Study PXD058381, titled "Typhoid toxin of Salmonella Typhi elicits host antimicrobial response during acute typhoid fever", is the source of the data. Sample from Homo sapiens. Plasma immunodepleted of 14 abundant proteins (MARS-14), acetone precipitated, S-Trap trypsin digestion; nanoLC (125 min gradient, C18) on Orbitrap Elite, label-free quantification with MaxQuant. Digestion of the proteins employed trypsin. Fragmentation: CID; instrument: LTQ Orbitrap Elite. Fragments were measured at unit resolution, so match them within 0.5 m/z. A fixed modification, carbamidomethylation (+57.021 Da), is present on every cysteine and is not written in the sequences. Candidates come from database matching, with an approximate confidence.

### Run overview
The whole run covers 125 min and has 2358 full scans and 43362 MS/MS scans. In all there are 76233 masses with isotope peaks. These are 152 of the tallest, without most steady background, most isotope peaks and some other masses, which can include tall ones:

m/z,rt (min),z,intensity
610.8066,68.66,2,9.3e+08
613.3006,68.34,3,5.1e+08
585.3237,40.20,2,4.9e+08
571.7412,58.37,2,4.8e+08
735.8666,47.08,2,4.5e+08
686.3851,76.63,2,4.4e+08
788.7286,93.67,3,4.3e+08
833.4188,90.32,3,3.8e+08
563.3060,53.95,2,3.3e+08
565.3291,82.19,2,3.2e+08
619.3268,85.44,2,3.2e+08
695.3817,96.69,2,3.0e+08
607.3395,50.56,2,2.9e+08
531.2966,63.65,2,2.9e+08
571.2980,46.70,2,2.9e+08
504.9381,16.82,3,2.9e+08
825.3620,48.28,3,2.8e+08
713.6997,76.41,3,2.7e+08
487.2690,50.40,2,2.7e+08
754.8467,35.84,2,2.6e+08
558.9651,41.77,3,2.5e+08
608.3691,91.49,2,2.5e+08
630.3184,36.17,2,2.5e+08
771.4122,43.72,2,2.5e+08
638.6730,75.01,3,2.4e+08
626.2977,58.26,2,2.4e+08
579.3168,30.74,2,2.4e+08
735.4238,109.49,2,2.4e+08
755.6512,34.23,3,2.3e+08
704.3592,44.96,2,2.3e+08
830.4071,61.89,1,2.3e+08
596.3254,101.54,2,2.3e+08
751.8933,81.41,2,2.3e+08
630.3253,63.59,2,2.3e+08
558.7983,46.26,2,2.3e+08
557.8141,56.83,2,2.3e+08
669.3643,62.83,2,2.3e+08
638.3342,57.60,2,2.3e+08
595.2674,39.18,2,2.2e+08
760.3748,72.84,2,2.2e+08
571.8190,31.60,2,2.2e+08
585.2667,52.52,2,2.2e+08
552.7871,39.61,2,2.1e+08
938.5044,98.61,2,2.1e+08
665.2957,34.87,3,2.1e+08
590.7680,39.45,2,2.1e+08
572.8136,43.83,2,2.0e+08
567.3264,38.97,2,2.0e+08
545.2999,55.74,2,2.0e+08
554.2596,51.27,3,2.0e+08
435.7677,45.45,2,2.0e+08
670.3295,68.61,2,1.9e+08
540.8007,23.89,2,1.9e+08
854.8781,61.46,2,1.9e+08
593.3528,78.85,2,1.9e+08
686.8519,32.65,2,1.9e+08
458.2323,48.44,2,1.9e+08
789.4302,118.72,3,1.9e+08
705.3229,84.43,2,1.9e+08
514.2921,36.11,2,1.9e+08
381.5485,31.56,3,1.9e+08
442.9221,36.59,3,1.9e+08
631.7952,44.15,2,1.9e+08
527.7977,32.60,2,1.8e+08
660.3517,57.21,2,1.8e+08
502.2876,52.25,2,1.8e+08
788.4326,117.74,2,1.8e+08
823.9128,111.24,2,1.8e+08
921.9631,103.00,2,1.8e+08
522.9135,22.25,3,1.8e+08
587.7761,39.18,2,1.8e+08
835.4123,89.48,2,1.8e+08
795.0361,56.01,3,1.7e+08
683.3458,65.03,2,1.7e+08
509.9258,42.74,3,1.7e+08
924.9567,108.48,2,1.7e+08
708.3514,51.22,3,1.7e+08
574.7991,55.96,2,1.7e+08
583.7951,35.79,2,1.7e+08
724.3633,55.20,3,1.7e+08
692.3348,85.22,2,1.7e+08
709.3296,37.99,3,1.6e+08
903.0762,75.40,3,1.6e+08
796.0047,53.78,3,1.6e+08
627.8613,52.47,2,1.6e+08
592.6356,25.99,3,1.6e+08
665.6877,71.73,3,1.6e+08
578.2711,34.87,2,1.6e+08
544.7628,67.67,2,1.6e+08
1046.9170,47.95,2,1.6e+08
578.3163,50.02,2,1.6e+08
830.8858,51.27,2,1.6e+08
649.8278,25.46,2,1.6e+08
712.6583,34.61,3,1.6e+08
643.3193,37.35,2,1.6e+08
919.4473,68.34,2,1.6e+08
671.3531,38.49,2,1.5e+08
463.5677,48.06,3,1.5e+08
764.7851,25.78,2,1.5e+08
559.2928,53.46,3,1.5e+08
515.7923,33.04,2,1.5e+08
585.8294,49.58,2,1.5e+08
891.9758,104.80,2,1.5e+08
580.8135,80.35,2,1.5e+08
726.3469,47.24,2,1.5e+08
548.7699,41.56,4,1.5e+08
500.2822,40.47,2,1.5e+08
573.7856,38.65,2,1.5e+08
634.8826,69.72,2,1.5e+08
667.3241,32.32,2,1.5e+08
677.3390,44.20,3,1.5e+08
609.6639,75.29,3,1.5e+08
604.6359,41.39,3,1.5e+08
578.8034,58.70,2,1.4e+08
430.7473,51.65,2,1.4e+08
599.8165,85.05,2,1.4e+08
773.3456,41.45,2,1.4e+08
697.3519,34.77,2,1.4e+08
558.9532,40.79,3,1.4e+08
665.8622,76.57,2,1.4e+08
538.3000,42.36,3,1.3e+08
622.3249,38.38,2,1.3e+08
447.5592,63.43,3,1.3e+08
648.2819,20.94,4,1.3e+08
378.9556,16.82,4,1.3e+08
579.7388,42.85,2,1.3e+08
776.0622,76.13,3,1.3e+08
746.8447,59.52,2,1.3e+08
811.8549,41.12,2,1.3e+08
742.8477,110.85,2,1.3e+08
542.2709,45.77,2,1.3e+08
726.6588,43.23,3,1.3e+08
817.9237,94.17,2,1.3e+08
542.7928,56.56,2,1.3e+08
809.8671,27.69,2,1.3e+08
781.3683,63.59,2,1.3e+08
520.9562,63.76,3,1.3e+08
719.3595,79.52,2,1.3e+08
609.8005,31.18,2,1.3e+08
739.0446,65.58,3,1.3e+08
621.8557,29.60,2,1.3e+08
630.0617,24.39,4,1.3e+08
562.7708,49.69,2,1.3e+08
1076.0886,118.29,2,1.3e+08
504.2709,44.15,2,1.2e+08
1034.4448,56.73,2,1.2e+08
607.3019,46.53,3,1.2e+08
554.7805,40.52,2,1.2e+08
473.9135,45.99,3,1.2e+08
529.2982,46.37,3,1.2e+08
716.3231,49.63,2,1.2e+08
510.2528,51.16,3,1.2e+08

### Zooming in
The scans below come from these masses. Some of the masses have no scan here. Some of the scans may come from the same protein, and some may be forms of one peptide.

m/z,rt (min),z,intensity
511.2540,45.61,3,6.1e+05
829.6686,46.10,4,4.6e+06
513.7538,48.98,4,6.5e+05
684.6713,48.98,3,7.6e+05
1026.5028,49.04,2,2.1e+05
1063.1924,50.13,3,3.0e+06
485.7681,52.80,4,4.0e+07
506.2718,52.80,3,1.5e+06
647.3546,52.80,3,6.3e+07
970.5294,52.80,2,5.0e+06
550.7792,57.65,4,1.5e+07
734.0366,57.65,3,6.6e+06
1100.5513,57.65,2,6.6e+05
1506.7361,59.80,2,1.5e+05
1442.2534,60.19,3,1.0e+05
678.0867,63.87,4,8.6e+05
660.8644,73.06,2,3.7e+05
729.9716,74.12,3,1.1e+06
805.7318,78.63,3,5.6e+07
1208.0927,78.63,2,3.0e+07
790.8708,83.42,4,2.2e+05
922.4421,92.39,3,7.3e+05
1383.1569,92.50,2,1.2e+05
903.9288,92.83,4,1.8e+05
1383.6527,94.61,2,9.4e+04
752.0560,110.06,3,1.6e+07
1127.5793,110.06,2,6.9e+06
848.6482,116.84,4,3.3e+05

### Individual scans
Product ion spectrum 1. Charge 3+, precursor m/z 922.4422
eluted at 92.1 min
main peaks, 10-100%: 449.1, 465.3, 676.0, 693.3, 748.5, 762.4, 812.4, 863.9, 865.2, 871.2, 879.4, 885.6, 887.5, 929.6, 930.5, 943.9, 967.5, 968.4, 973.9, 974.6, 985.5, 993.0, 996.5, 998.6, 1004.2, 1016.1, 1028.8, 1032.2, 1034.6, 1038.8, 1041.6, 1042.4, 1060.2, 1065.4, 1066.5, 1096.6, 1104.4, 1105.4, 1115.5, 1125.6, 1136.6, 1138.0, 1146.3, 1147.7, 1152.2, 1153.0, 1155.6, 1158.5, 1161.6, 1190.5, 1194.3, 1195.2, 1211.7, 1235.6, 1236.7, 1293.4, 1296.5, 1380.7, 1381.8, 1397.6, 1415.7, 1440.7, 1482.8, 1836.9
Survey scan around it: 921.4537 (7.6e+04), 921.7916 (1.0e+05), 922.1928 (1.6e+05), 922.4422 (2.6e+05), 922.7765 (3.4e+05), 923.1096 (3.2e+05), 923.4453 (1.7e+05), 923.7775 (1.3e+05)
Assignment: EVDLPEIEADSGCPQPVPPENGFIR
Reliability: probable
Close rivals: -
Explained peaks: 465.3 y8++, 676.0 y12++, 885.6 y16++, 929.6 y8, 930.5 y8 13C, 967.5 b18++, 985.5 y18++, 996.5 b9, 1016.1 b19++, 1028.8 y9, 1042.4 y19++, 1125.6 y10, 1138.0 b21++, 1146.3 y21-H2O++, 1211.7 y22++, 1235.6 y11-H2O, 1236.7 y11-H2O 13C, 1296.5 b24++, 1397.6 b13-H2O, 1415.7 b13, 1836.9 b17

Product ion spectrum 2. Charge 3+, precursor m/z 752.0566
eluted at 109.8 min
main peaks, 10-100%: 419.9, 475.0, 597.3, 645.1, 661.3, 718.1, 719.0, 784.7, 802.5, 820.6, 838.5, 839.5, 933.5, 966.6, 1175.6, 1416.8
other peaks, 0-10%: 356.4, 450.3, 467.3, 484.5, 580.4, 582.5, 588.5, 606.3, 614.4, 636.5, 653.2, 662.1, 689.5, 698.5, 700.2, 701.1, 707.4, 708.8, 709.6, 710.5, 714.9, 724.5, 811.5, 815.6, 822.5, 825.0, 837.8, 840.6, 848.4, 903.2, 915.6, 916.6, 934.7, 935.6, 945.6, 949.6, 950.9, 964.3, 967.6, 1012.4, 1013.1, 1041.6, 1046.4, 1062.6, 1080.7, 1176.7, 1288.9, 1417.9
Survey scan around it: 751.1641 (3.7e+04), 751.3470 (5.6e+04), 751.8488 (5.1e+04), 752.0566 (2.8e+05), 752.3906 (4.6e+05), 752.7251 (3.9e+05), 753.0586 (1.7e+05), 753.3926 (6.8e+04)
Assignment: TLDEFTIIQNLQPQYQFR
Reliability: confident
Close rivals: -
Explained peaks: 419.9 y6++, 450.3 y3, 588.5 b10++, 597.3 y9++, 606.3 b5, 645.1 b11++, 661.3 y10++, 707.4 b6, 718.1 y11++, 724.5 y5-NH3, 802.5 b7-H2O, 825.0 y13++, 838.5 y6, 839.5 y6 13C, 903.2 b15++, 915.6 b8-H2O, 916.6 b8-H2O 13C, 933.5 b8, 966.6 y7, 1062.6 y8-NH3, 1175.6 b10, 1176.7 b10 13C, 1416.8 b12, 1417.9 b12 13C

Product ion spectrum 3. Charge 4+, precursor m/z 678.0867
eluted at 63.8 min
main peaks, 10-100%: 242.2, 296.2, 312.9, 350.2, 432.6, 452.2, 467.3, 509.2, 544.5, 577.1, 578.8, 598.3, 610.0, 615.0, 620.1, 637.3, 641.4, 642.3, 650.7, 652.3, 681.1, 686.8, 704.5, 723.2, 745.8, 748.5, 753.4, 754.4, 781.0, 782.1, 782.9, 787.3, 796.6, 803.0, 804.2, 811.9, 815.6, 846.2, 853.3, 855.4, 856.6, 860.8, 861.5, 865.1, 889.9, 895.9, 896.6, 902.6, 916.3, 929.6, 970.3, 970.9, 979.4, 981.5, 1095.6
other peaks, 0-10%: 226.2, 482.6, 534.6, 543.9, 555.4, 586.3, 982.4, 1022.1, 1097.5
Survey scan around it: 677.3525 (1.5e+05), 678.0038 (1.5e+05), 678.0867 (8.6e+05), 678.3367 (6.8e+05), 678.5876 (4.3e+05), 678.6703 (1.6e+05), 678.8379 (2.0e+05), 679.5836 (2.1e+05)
Assignment: HRQGPVN(deam)LLSDPEQGVEVTGQYER
Reliability: likely
Close rivals: HRQ(deam)GPVNLLSDPEQGVEVTGQYER (unlikely)
The peaks do not settle the modification site.
Explained peaks for the leading candidate: 452.2 b8++, 467.3 y3, 577.1 b16+++, 610.0 b11++, 620.1 b17+++, 652.3 y5, 723.2 b13++, 753.4 y6, 787.3 b14++, 803.0 b22+++, 815.6 b15++, 865.1 b16++, 929.6 b17++, 979.4 b18++, 981.5 y8, 982.4 y8 13C

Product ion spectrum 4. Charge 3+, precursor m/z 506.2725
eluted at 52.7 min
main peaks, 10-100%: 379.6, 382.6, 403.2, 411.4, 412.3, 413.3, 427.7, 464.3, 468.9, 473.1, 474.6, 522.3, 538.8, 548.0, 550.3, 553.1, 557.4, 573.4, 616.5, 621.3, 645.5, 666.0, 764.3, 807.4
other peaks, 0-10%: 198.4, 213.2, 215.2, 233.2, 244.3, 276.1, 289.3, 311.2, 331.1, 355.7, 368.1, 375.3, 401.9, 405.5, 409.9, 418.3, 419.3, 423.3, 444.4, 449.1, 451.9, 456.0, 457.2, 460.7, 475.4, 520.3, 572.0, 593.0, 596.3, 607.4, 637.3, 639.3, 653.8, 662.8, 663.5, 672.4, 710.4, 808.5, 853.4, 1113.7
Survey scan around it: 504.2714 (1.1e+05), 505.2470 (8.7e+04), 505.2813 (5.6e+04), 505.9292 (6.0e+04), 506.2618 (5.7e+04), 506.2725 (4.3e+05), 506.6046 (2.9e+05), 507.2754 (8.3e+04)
Assignment: WVHASPEHVVVTR
Reliability: confident
Close rivals: -
Explained peaks: 276.1 y2, 355.7 y6++, 375.3 y3, 411.4 y11+++ or y7-H2O++, 423.3 b3, 444.4 y12+++, 468.9 y8++, 473.1 b8++, 474.6 y4, 522.3 b9++, 538.8 y10-H2O++, 548.0 y10++, 572.0 b10++, 573.4 y5, 616.5 y11++, 621.3 b11++, 666.0 y12++, 710.4 y6, 807.4 b7, 808.5 b7 13C

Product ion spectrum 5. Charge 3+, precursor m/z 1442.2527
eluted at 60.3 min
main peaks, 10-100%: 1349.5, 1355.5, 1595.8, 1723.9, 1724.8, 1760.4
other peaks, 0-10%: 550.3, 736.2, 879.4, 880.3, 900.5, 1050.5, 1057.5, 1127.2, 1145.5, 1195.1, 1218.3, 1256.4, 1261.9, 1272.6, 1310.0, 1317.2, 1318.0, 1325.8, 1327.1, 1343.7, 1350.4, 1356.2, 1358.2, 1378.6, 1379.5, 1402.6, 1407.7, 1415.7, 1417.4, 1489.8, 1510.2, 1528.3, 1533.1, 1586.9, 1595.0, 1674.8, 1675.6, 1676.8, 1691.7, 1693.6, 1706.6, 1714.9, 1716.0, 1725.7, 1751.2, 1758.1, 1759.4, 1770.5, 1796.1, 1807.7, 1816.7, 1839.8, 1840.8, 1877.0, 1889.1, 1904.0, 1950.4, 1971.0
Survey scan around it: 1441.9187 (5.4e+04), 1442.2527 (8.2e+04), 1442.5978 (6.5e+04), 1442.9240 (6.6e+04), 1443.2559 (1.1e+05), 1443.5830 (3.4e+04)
Assignment: FDPCQCAPCPNN(deam)GRPTLSGTECLCVCQSGTYGENCEK
Reliability: likely
Close rivals: FDPCQCAPCPN(deam)NGRPTLSGTECLCVCQSGTYGENCEK (unlikely)
The peaks do not settle the modification site.
Explained peaks for the leading candidate: 550.3 y4, 736.2 y6, 879.4 b7, 880.3 b7 13C, 1057.5 y9, 1272.6 y11, 1325.8 y23++, 1489.8 y26++, 1675.6 b14, 1676.8 b14 13C, 1691.7 y14, 1723.9 y30++, 1759.4 y31++

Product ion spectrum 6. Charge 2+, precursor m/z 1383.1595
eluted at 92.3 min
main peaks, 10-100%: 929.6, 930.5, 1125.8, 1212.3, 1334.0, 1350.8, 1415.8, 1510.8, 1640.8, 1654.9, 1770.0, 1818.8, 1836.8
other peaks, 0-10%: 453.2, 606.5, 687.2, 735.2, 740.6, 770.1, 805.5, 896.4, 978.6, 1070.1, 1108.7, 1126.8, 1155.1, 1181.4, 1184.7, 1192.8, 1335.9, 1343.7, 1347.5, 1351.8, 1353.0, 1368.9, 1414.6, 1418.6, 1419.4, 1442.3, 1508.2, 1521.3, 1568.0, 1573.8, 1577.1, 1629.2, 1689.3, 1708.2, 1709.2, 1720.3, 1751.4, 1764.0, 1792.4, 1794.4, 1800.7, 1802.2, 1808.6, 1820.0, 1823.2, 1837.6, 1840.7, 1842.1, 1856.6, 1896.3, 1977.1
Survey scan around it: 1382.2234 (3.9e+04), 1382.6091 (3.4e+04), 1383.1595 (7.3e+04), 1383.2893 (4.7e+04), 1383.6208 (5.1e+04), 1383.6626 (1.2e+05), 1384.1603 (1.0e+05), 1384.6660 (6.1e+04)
Same neutral mass as scan 1, at another charge and at about the same time. Shared peaks include that scan's b13, b17, y8 and y10.
Assignment: EVDLPEIEADSGCPQPVPPENGFIR
Reliability: probable
Close rivals: -
Explained peaks: 606.5 y5, 929.6 y8, 930.5 y8 13C, 978.6 b9-H2O, 1108.7 y10-NH3, 1125.8 y10, 1126.8 y10 13C, 1155.1 y21++, 1350.8 y12, 1351.8 y12 13C, 1415.8 b13, 1510.8 y13, 1568.0 y14, 1640.8 b15, 1654.9 y15, 1770.0 y16, 1818.8 b17-H2O, 1836.8 b17

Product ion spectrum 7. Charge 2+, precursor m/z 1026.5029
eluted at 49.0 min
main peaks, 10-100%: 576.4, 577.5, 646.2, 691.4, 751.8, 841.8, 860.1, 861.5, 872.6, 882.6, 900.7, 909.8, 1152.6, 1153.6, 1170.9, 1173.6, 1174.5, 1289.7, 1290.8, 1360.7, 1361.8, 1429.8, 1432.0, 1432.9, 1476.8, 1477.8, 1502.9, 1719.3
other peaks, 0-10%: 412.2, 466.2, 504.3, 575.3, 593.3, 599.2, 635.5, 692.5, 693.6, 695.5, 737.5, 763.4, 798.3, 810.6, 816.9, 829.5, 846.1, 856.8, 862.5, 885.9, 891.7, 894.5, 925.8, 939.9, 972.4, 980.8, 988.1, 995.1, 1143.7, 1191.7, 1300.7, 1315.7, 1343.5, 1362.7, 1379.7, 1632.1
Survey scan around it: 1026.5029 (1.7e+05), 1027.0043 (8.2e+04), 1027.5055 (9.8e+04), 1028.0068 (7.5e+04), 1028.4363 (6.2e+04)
Assignment: YAVSEAAAHKYGIDWASGR
Reliability: confident
Close rivals: -
Explained peaks: 576.4 y5, 577.5 y5 13C, 593.3 a6, 691.4 y6, 692.5 b7, 763.4 b8, 860.1 y16++, 861.5 y8, 862.5 y8 13C, 882.6 b9-H2O, 900.7 y17-H2O++ or b9, 909.8 y17++, 1152.6 y10, 1153.6 y10 13C, 1173.6 b11-H2O, 1174.5 b11-H2O 13C, 1191.7 b11, 1289.7 y11, 1290.8 y11 13C, 1360.7 y12, 1361.8 b13, 1362.7 b13 13C, 1476.8 b14, 1477.8 b14 13C, 1502.9 y14

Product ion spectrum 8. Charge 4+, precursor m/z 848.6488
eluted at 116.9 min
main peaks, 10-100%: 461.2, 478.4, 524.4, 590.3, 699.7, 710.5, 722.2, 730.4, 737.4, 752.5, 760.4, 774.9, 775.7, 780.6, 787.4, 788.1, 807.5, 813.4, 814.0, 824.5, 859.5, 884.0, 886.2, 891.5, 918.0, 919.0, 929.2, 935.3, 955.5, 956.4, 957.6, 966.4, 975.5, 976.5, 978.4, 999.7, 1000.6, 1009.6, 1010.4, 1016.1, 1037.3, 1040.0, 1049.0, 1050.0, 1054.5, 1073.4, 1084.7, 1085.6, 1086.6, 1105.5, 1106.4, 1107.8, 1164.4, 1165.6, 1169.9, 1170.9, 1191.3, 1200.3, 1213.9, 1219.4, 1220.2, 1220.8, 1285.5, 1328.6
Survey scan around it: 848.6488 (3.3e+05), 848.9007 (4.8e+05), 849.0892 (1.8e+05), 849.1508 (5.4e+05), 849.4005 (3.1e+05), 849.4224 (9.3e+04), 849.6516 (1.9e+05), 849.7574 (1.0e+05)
Assignment: GRFPLYNLGFGHNVDFNFLEVMSM(ox)ENN(deam)GR
Reliability: likely
Close rivals: GRFPLYNLGFGHNVDFNFLEVMSM(ox)EN(deam)NGR (unlikely); GRFPLYNLGFGHNVDFNFLEVM(ox)SMENN(deam)GR (unlikely)
The peaks do not settle the modification site.
Explained peaks for the leading candidate: 461.2 y4, 478.4 y8++, 590.3 y5, 699.7 b18+++, 824.5 y7, 918.0 b16++, 955.5 y8, 956.4 y8 13C, 1000.6 b9-H2O, 1049.0 b18++, 1085.6 y18++, 1105.5 b19++, 1169.9 b20++, 1219.4 b21++

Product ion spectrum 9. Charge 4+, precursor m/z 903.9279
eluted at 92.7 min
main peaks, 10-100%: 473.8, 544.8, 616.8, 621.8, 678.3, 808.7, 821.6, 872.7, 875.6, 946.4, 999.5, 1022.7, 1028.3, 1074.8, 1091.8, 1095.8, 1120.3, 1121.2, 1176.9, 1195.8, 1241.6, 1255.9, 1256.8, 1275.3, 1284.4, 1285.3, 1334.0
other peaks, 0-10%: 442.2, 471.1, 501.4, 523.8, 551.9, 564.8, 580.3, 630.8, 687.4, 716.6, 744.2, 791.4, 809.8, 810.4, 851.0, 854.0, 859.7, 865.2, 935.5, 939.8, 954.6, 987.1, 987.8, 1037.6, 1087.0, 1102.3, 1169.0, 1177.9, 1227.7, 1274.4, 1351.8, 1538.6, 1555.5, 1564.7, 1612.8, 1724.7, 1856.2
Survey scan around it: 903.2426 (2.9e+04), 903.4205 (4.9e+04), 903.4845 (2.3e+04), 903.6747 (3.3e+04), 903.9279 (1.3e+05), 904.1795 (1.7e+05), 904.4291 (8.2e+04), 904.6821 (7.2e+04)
Assignment: DTDRFSSHVGGTLGQFYQ(deam)EVLWGSPAASDDGRR
Reliability: possible
Close rivals: DTDRFSSHVGGTLGQ(deam)FYQEVLWGSPAASDDGRR (unlikely)
The peaks do not settle the modification site.
Explained peaks for the leading candidate: 471.1 b4-NH3, 473.8 b8++, 544.8 y11++, 551.9 b10++, 580.3 b11++, 791.4 b7-H2O, 808.7 y15++, 872.7 y16++, 946.4 b8, 954.6 y17++, 999.5 b18++ or b28+++, 1028.3 y18++, 1037.6 b29+++, 1091.8 y19++, 1102.3 b10, 1120.3 y20++, 1176.9 y21++, 1227.7 y22++, 1255.9 y23++, 1274.4 y12, 1284.4 y24++, 1334.0 y25++

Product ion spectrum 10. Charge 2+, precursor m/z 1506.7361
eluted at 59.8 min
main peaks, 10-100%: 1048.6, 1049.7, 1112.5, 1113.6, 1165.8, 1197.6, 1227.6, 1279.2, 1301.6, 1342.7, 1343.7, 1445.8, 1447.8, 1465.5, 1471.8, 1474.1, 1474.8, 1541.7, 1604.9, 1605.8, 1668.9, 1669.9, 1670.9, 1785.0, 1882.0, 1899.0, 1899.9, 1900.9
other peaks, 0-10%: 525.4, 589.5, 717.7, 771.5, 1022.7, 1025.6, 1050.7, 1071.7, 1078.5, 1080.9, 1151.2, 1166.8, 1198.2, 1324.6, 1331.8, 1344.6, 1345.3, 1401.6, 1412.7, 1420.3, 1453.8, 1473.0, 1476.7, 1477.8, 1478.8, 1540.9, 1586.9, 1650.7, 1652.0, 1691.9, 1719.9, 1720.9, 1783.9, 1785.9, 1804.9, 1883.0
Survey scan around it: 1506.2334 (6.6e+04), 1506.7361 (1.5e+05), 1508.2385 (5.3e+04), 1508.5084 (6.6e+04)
Assignment: GMADQDGLKPTIDKPSEDSPPLEM(ox)LGPR isolated at M+2
Reliability: possible
Close rivals: GMADQ(deam)DGLKPTIDKPSEDSPPLEM(ox)LGPR isolated at M+1 (unlikely)
Deamidation and a 13C precursor both add about 1 Da.
Explained peaks for the leading candidate: 1025.6 y9, 1112.5 y10, 1113.6 y10 13C, 1197.6 y22++, 1227.6 y11 or b12, 1324.6 b13-H2O, 1342.7 b13, 1453.8 b14-NH3, 1540.9 y14, 1650.7 y15-H2O, 1668.9 y15, 1669.9 y15 13C, 1899.0 b18

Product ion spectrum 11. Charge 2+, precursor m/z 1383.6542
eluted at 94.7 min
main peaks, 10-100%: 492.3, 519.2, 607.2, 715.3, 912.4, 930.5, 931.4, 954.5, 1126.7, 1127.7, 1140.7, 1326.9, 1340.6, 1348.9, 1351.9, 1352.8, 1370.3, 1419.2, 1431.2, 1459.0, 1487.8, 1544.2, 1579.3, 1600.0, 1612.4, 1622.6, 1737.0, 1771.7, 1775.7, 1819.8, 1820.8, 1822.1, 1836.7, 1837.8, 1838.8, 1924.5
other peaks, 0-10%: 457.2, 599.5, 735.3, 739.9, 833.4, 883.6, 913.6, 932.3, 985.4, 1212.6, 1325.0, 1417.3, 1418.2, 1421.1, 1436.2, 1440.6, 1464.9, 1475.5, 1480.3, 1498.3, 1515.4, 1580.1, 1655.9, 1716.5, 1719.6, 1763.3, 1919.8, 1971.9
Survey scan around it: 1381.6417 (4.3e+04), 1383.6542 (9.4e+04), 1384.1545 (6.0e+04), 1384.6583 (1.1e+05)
Assignment: EVDLPEIEADSGCPQPVPPEN(deam)GFIR
Reliability: probable
Close rivals: -
Explained peaks: 457.2 b4, 492.3 y4, 607.2 y5, 833.4 y7, 912.4 y8-H2O or y17-H2O++, 930.5 y8, 1126.7 y10, 1351.9 y12, 1622.6 b15-H2O, 1655.9 y15, 1819.8 b17-NH3, 1820.8 b17-NH3 13C, 1836.7 b17

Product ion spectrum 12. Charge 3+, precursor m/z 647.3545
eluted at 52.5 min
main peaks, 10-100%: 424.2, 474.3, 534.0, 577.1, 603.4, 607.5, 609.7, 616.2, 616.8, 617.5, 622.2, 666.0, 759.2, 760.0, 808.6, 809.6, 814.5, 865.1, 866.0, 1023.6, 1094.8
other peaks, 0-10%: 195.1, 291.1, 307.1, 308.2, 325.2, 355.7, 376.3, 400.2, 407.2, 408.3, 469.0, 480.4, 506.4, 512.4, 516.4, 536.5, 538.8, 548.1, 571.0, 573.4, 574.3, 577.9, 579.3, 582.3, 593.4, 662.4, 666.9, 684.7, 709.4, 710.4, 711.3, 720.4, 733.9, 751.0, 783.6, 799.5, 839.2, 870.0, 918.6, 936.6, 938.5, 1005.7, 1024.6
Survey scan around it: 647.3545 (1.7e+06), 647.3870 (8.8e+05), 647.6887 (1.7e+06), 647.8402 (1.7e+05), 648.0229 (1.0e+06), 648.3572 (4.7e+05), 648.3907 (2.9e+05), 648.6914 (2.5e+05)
Compared with scan 4, this peptide measures about 423.25 Da heavier. The two peak together, so the shorter may have broken off the longer in the ion source. Shared peaks include that scan's y4, y5, y6, y8++, y10++, y11++ and y12++. Moved by the same mass, divided by the ion's charge: that scan's b9++ to 733.9 (b13++ here), b10++ to 783.6 (b14++ here).
Assignment: NPLVWVHASPEHVVVTR
Reliability: confident
Close rivals: -
Explained peaks: 195.1 b2-NH3, 308.2 b3-NH3, 325.2 b3, 424.2 b4 or b7++, 469.0 y8++, 474.3 y4, 512.4 y9++, 548.1 y10++, 573.4 y5, 577.1 y15+++, 593.4 b5-NH3, 609.7 y16+++, 616.8 y11++, 666.0 y12++, 709.4 b6, 710.4 y6, 733.9 b13++, 759.2 y13++, 783.6 b14++, 808.6 y14++, 865.1 y15++, 936.6 y8, 1023.6 y9, 1024.6 y9 13C, 1094.8 y10

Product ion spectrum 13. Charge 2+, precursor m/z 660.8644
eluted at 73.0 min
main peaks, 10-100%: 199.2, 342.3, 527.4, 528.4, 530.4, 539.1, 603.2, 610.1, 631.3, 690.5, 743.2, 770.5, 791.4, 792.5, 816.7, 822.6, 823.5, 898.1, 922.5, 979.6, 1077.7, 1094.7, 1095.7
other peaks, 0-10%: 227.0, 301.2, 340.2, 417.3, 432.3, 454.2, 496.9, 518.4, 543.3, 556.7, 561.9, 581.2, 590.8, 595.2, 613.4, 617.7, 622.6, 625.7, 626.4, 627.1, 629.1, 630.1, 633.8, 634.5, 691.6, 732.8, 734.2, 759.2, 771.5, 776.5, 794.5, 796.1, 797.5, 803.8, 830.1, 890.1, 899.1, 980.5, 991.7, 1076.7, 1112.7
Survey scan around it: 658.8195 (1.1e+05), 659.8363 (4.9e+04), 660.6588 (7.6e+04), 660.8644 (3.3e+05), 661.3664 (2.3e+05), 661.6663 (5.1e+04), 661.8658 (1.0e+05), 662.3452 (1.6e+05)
Assignment: IIDGMTYPGIIK
Reliability: confident
Close rivals: -
Explained peaks: 199.2 a2, 342.3 b3, 527.4 y5, 528.4 y5 13C, 530.4 b5, 613.4 b6-H2O, 631.3 b6, 690.5 y6, 691.6 y6 13C, 776.5 b7-H2O, 791.4 y7, 792.5 y7 13C, 794.5 b7, 922.5 y8, 979.6 y9, 980.5 y9 13C, 1076.7 y10-H2O, 1077.7 y10-NH3, 1094.7 y10, 1095.7 y10 13C

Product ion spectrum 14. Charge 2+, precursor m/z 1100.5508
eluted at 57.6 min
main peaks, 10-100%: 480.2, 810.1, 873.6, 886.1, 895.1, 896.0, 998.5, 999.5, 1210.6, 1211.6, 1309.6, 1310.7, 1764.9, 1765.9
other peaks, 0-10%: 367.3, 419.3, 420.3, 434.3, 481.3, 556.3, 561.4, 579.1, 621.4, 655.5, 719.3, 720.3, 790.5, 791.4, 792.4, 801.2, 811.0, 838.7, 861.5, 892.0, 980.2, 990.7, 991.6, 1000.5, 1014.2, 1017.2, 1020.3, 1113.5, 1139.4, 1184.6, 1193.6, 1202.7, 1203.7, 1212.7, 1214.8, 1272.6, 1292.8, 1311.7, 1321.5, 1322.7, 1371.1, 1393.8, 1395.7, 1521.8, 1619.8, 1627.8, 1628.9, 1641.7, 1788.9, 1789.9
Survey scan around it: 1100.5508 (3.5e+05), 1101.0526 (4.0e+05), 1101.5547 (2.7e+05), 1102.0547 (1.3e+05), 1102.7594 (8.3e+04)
Assignment: QLGLP(ox)GPPDVPDHAAYHPFR
Reliability: probable
Close rivals: -
Explained peaks: 419.3 y3, 556.3 y4, 655.5 y11++, 719.3 y5, 790.5 y6, 801.2 y14-H2O++, 810.1 y14++, 861.5 y7, 873.6 b9-H2O, 886.1 y16-H2O++, 895.1 y16++, 980.2 y18++, 998.5 y8, 999.5 y8 13C, 1113.5 y9, 1184.6 b12-H2O, 1193.6 y10-NH3, 1202.7 b12, 1203.7 b12 13C, 1210.6 y10, 1211.6 y10 13C, 1309.6 y11, 1310.7 y11 13C, 1322.7 b13-NH3, 1393.8 b14-NH3, 1521.8 y13, 1627.8 b16-NH3, 1764.9 b17-NH3, 1788.9 y16, 1789.9 y16 13C

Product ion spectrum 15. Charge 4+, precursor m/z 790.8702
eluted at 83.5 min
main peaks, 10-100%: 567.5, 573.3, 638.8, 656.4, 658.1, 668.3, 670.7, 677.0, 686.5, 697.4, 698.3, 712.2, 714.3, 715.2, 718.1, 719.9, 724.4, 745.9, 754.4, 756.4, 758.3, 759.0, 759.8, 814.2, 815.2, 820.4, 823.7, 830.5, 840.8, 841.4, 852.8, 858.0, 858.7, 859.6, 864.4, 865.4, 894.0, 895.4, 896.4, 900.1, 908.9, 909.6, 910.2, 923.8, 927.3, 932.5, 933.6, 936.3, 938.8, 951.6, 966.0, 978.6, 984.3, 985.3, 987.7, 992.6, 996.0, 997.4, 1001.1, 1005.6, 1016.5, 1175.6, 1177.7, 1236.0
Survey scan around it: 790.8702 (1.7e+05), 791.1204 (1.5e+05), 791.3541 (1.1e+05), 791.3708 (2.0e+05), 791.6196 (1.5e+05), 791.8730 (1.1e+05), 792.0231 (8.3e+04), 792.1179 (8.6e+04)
Assignment: QGYQLIEGNQVLHSFTAVCQ(deam)DDGTWHR
Reliability: likely
Close rivals: QGYQLIEGN(deam)QVLHSFTAVCQDDGTWHR (unlikely)
The peaks do not settle the modification site.
Explained peaks for the leading candidate: 656.4 y5, 719.9 y18+++, 820.4 y21+++, 840.8 y14++, 858.0 b15++ or y22+++, 909.6 y15++, 966.0 y16++, 997.4 y8-H2O, 1175.6 y9

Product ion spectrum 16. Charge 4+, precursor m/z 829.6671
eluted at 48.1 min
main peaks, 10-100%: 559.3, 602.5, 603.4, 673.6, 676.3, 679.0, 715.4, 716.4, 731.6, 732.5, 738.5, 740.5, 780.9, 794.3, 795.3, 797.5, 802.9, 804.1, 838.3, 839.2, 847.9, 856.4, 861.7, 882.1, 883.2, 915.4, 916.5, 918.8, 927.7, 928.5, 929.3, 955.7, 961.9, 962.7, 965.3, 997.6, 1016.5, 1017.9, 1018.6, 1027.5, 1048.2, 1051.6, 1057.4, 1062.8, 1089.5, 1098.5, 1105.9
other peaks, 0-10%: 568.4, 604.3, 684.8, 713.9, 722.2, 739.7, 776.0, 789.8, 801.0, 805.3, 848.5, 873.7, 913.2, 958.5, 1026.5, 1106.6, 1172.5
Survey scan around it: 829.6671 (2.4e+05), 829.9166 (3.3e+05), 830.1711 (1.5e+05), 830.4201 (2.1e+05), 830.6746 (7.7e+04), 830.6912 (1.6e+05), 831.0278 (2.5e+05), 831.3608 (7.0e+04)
Assignment: KGHVLFRPTVSQQQSCPTCSTSLLNGHFK isolated at M+1
Reliability: possible
Close rivals: KGHVLFRPTVSQQQSCPTCSTSLLN(deam)GHFK (unlikely)
Explained peaks for the leading candidate: 602.5 y5, 715.4 y6, 804.1 b14++, 915.4 y8, 927.7 b16++ or y24+++, 1016.5 y9, 1106.6 b19++

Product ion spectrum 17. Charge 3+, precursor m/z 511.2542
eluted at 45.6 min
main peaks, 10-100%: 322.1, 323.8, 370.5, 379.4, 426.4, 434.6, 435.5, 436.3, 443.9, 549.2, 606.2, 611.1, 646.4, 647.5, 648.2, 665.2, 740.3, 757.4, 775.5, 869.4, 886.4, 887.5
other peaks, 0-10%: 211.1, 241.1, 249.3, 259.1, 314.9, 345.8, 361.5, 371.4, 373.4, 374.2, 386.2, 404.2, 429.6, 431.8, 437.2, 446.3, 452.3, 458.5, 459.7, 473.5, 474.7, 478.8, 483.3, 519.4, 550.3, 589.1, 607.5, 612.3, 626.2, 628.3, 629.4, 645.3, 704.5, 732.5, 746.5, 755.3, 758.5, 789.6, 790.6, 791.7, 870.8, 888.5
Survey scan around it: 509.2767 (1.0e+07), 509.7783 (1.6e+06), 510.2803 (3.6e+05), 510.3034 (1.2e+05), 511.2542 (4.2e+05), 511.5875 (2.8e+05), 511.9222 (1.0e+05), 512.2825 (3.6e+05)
Assignment: QDRDLEEPINFR
Reliability: confident
Close rivals: -
Explained peaks: 322.1 y2, 323.8 y5++, 379.4 b6++ or y6-H2O++, 436.3 y3, 437.2 y3 13C, 443.9 b7++, 549.2 b9++ or y4, 606.2 b10++, 628.3 b5, 629.4 y5-NH3, 646.4 y5, 647.5 y5 13C, 757.4 b6, 758.5 b6 13C, 775.5 y6, 869.4 b7-NH3, 886.4 b7, 887.5 b7 13C

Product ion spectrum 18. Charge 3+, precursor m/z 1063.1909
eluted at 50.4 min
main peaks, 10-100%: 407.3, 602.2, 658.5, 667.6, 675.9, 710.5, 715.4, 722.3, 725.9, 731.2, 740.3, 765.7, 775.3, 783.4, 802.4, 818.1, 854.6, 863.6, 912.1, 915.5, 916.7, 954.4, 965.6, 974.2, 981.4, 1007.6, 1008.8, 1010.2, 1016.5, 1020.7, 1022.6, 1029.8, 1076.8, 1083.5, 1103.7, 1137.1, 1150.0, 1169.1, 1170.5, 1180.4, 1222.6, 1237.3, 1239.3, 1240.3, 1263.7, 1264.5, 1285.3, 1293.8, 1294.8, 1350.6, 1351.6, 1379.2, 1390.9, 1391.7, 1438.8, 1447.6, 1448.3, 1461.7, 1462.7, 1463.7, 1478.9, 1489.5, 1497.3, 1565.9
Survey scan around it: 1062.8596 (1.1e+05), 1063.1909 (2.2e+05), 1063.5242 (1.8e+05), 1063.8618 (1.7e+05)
Assignment: GHVLFRPTVSQQQSCPTCSTSLLNGHFK isolated at M+1
Reliability: likely
Close rivals: -
Explained peaks: 407.3 b4, 602.2 y5, 675.9 b12++, 710.5 b6, 715.4 y6, 740.3 b13++, 783.4 b14++, 854.6 b15-H2O++ or y15++, 863.6 b15++, 912.1 b16++, 915.5 y8, 1007.6 b9, 1008.8 b9 13C, 1016.5 y9, 1103.7 y10, 1180.4 b21++, 1222.6 b11, 1239.3 y22++, 1263.7 y11, 1264.5 y11 13C, 1350.6 b24++ or b12, 1390.9 y24++, 1447.6 y25++ or b26++, 1461.7 y13, 1462.7 y13 13C, 1478.9 b13, 1565.9 b14

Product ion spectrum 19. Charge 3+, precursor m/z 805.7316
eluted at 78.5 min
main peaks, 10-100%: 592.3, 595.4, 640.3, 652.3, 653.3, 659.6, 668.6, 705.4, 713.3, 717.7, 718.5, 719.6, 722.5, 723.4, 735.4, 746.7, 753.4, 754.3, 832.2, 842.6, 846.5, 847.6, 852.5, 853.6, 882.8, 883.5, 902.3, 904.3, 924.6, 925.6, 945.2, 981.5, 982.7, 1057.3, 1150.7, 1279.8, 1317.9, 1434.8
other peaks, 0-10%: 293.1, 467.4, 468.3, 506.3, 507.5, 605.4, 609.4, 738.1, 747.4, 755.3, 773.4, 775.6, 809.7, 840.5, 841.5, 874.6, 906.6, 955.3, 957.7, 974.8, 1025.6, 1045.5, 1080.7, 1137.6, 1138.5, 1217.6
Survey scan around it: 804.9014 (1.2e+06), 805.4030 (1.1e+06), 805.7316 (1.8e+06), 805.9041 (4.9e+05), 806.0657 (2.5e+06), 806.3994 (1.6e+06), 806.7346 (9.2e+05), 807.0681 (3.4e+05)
Assignment: QGPVNLLSDPEQGVEVTGQYER
Reliability: confident
Close rivals: -
Explained peaks: 467.4 y3, 592.3 b6-NH3, 595.4 y4, 609.4 b6, 652.3 y5, 653.3 y5 13C, 659.6 b13-H2O++, 668.6 b13++, 705.4 b7-NH3, 722.5 b7, 735.4 y6-H2O, 746.7 y13++, 753.4 y6, 754.3 y6 13C, 773.4 b15-H2O++, 809.7 b8, 832.2 b16++, 847.6 y15++, 852.5 y7, 853.6 y7 13C, 882.8 b17++, 904.3 y16++, 906.6 b9-H2O, 924.6 b9, 925.6 b9 13C, 981.5 y8, 982.7 y8 13C, 1080.7 y9, 1137.6 y10, 1150.7 b11, 1434.8 b14

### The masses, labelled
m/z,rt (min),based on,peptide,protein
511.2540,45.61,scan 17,QDRDLEEPINFR,IL1RAP
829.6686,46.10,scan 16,KGHVLFRPTVSQQQSCPTCSTSLLNGHFK isolated at M+1 (modification uncertain),ITIH1
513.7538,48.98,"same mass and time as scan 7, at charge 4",YAVSEAAAHKYGIDWASGR,FCN3
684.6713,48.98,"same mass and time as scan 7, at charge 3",YAVSEAAAHKYGIDWASGR,FCN3
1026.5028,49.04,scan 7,YAVSEAAAHKYGIDWASGR,FCN3
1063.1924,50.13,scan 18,GHVLFRPTVSQQQSCPTCSTSLLNGHFK isolated at M+1 (uncertain),"ITIH1, if the peptide is right"
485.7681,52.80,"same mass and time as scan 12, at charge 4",NPLVWVHASPEHVVVTR,ITIH4
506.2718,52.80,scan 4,WVHASPEHVVVTR,ITIH4
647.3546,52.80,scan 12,NPLVWVHASPEHVVVTR,ITIH4
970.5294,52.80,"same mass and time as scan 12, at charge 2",NPLVWVHASPEHVVVTR,ITIH4
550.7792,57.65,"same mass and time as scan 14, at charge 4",QLGLP(ox)GPPDVPDHAAYHPFR,ITIH4
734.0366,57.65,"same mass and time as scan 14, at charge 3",QLGLP(ox)GPPDVPDHAAYHPFR,ITIH4
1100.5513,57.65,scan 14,QLGLP(ox)GPPDVPDHAAYHPFR,ITIH4
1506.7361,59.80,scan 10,GMADQDGLKPTIDKPSEDSPPLEM(ox)LGPR isolated at M+2 (only a guess),"ITIH1, if the peptide is right"
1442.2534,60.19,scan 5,FDPCQCAPCPNN(deam)GRPTLSGTECLCVCQSGTYGENCEK (site uncertain),C6
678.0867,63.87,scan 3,HRQGPVN(deam)LLSDPEQGVEVTGQYER (site uncertain),ITIH4
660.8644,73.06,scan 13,IIDGMTYPGIIK,ITIH4
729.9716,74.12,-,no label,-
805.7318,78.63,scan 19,QGPVNLLSDPEQGVEVTGQYER,ITIH4
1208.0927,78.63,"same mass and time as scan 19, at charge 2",QGPVNLLSDPEQGVEVTGQYER,ITIH4
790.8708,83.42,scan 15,QGYQLIEGNQVLHSFTAVCQ(deam)DDGTWHR (uncertain),"C1R, if the peptide is right"
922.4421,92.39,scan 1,EVDLPEIEADSGCPQPVPPENGFIR,C6
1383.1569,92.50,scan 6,EVDLPEIEADSGCPQPVPPENGFIR,C6
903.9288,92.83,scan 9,DTDRFSSHVGGTLGQFYQ(deam)EVLWGSPAASDDGRR (only a guess),"ITIH4, if the peptide is right"
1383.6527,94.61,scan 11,EVDLPEIEADSGCPQPVPPEN(deam)GFIR,C6
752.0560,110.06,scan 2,TLDEFTIIQNLQPQYQFR,C1R
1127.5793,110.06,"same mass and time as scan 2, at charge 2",TLDEFTIIQNLQPQYQFR,C1R
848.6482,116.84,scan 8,GRFPLYNLGFGHNVDFNFLEVMSM(ox)ENN(deam)GR (site uncertain),ITIH1

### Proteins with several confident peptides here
- Scans 1, 5, 6 and 11: 2 peptides of Complement component C6 (C6, P13671). These scans cover residues 518-554 and 632-656 of its 934 residues.
- Scans 3, 4, 12, 13, 14 and 19: 6 peptides of Inter-alpha-trypsin inhibitor heavy chain H4 (ITIH4, Q14624). These scans cover residues 85-96, 669-688, 752-775 and 789-805 of its 930 residues. Scan 9 may belong here too.
- Scans 8 and 16: 2 peptides of Inter-alpha-trypsin inhibitor heavy chain H1 (ITIH1, P19827). These scans cover residues 229-257 and 426-454 of its 911 residues. Scans 10 and 18 may belong here too.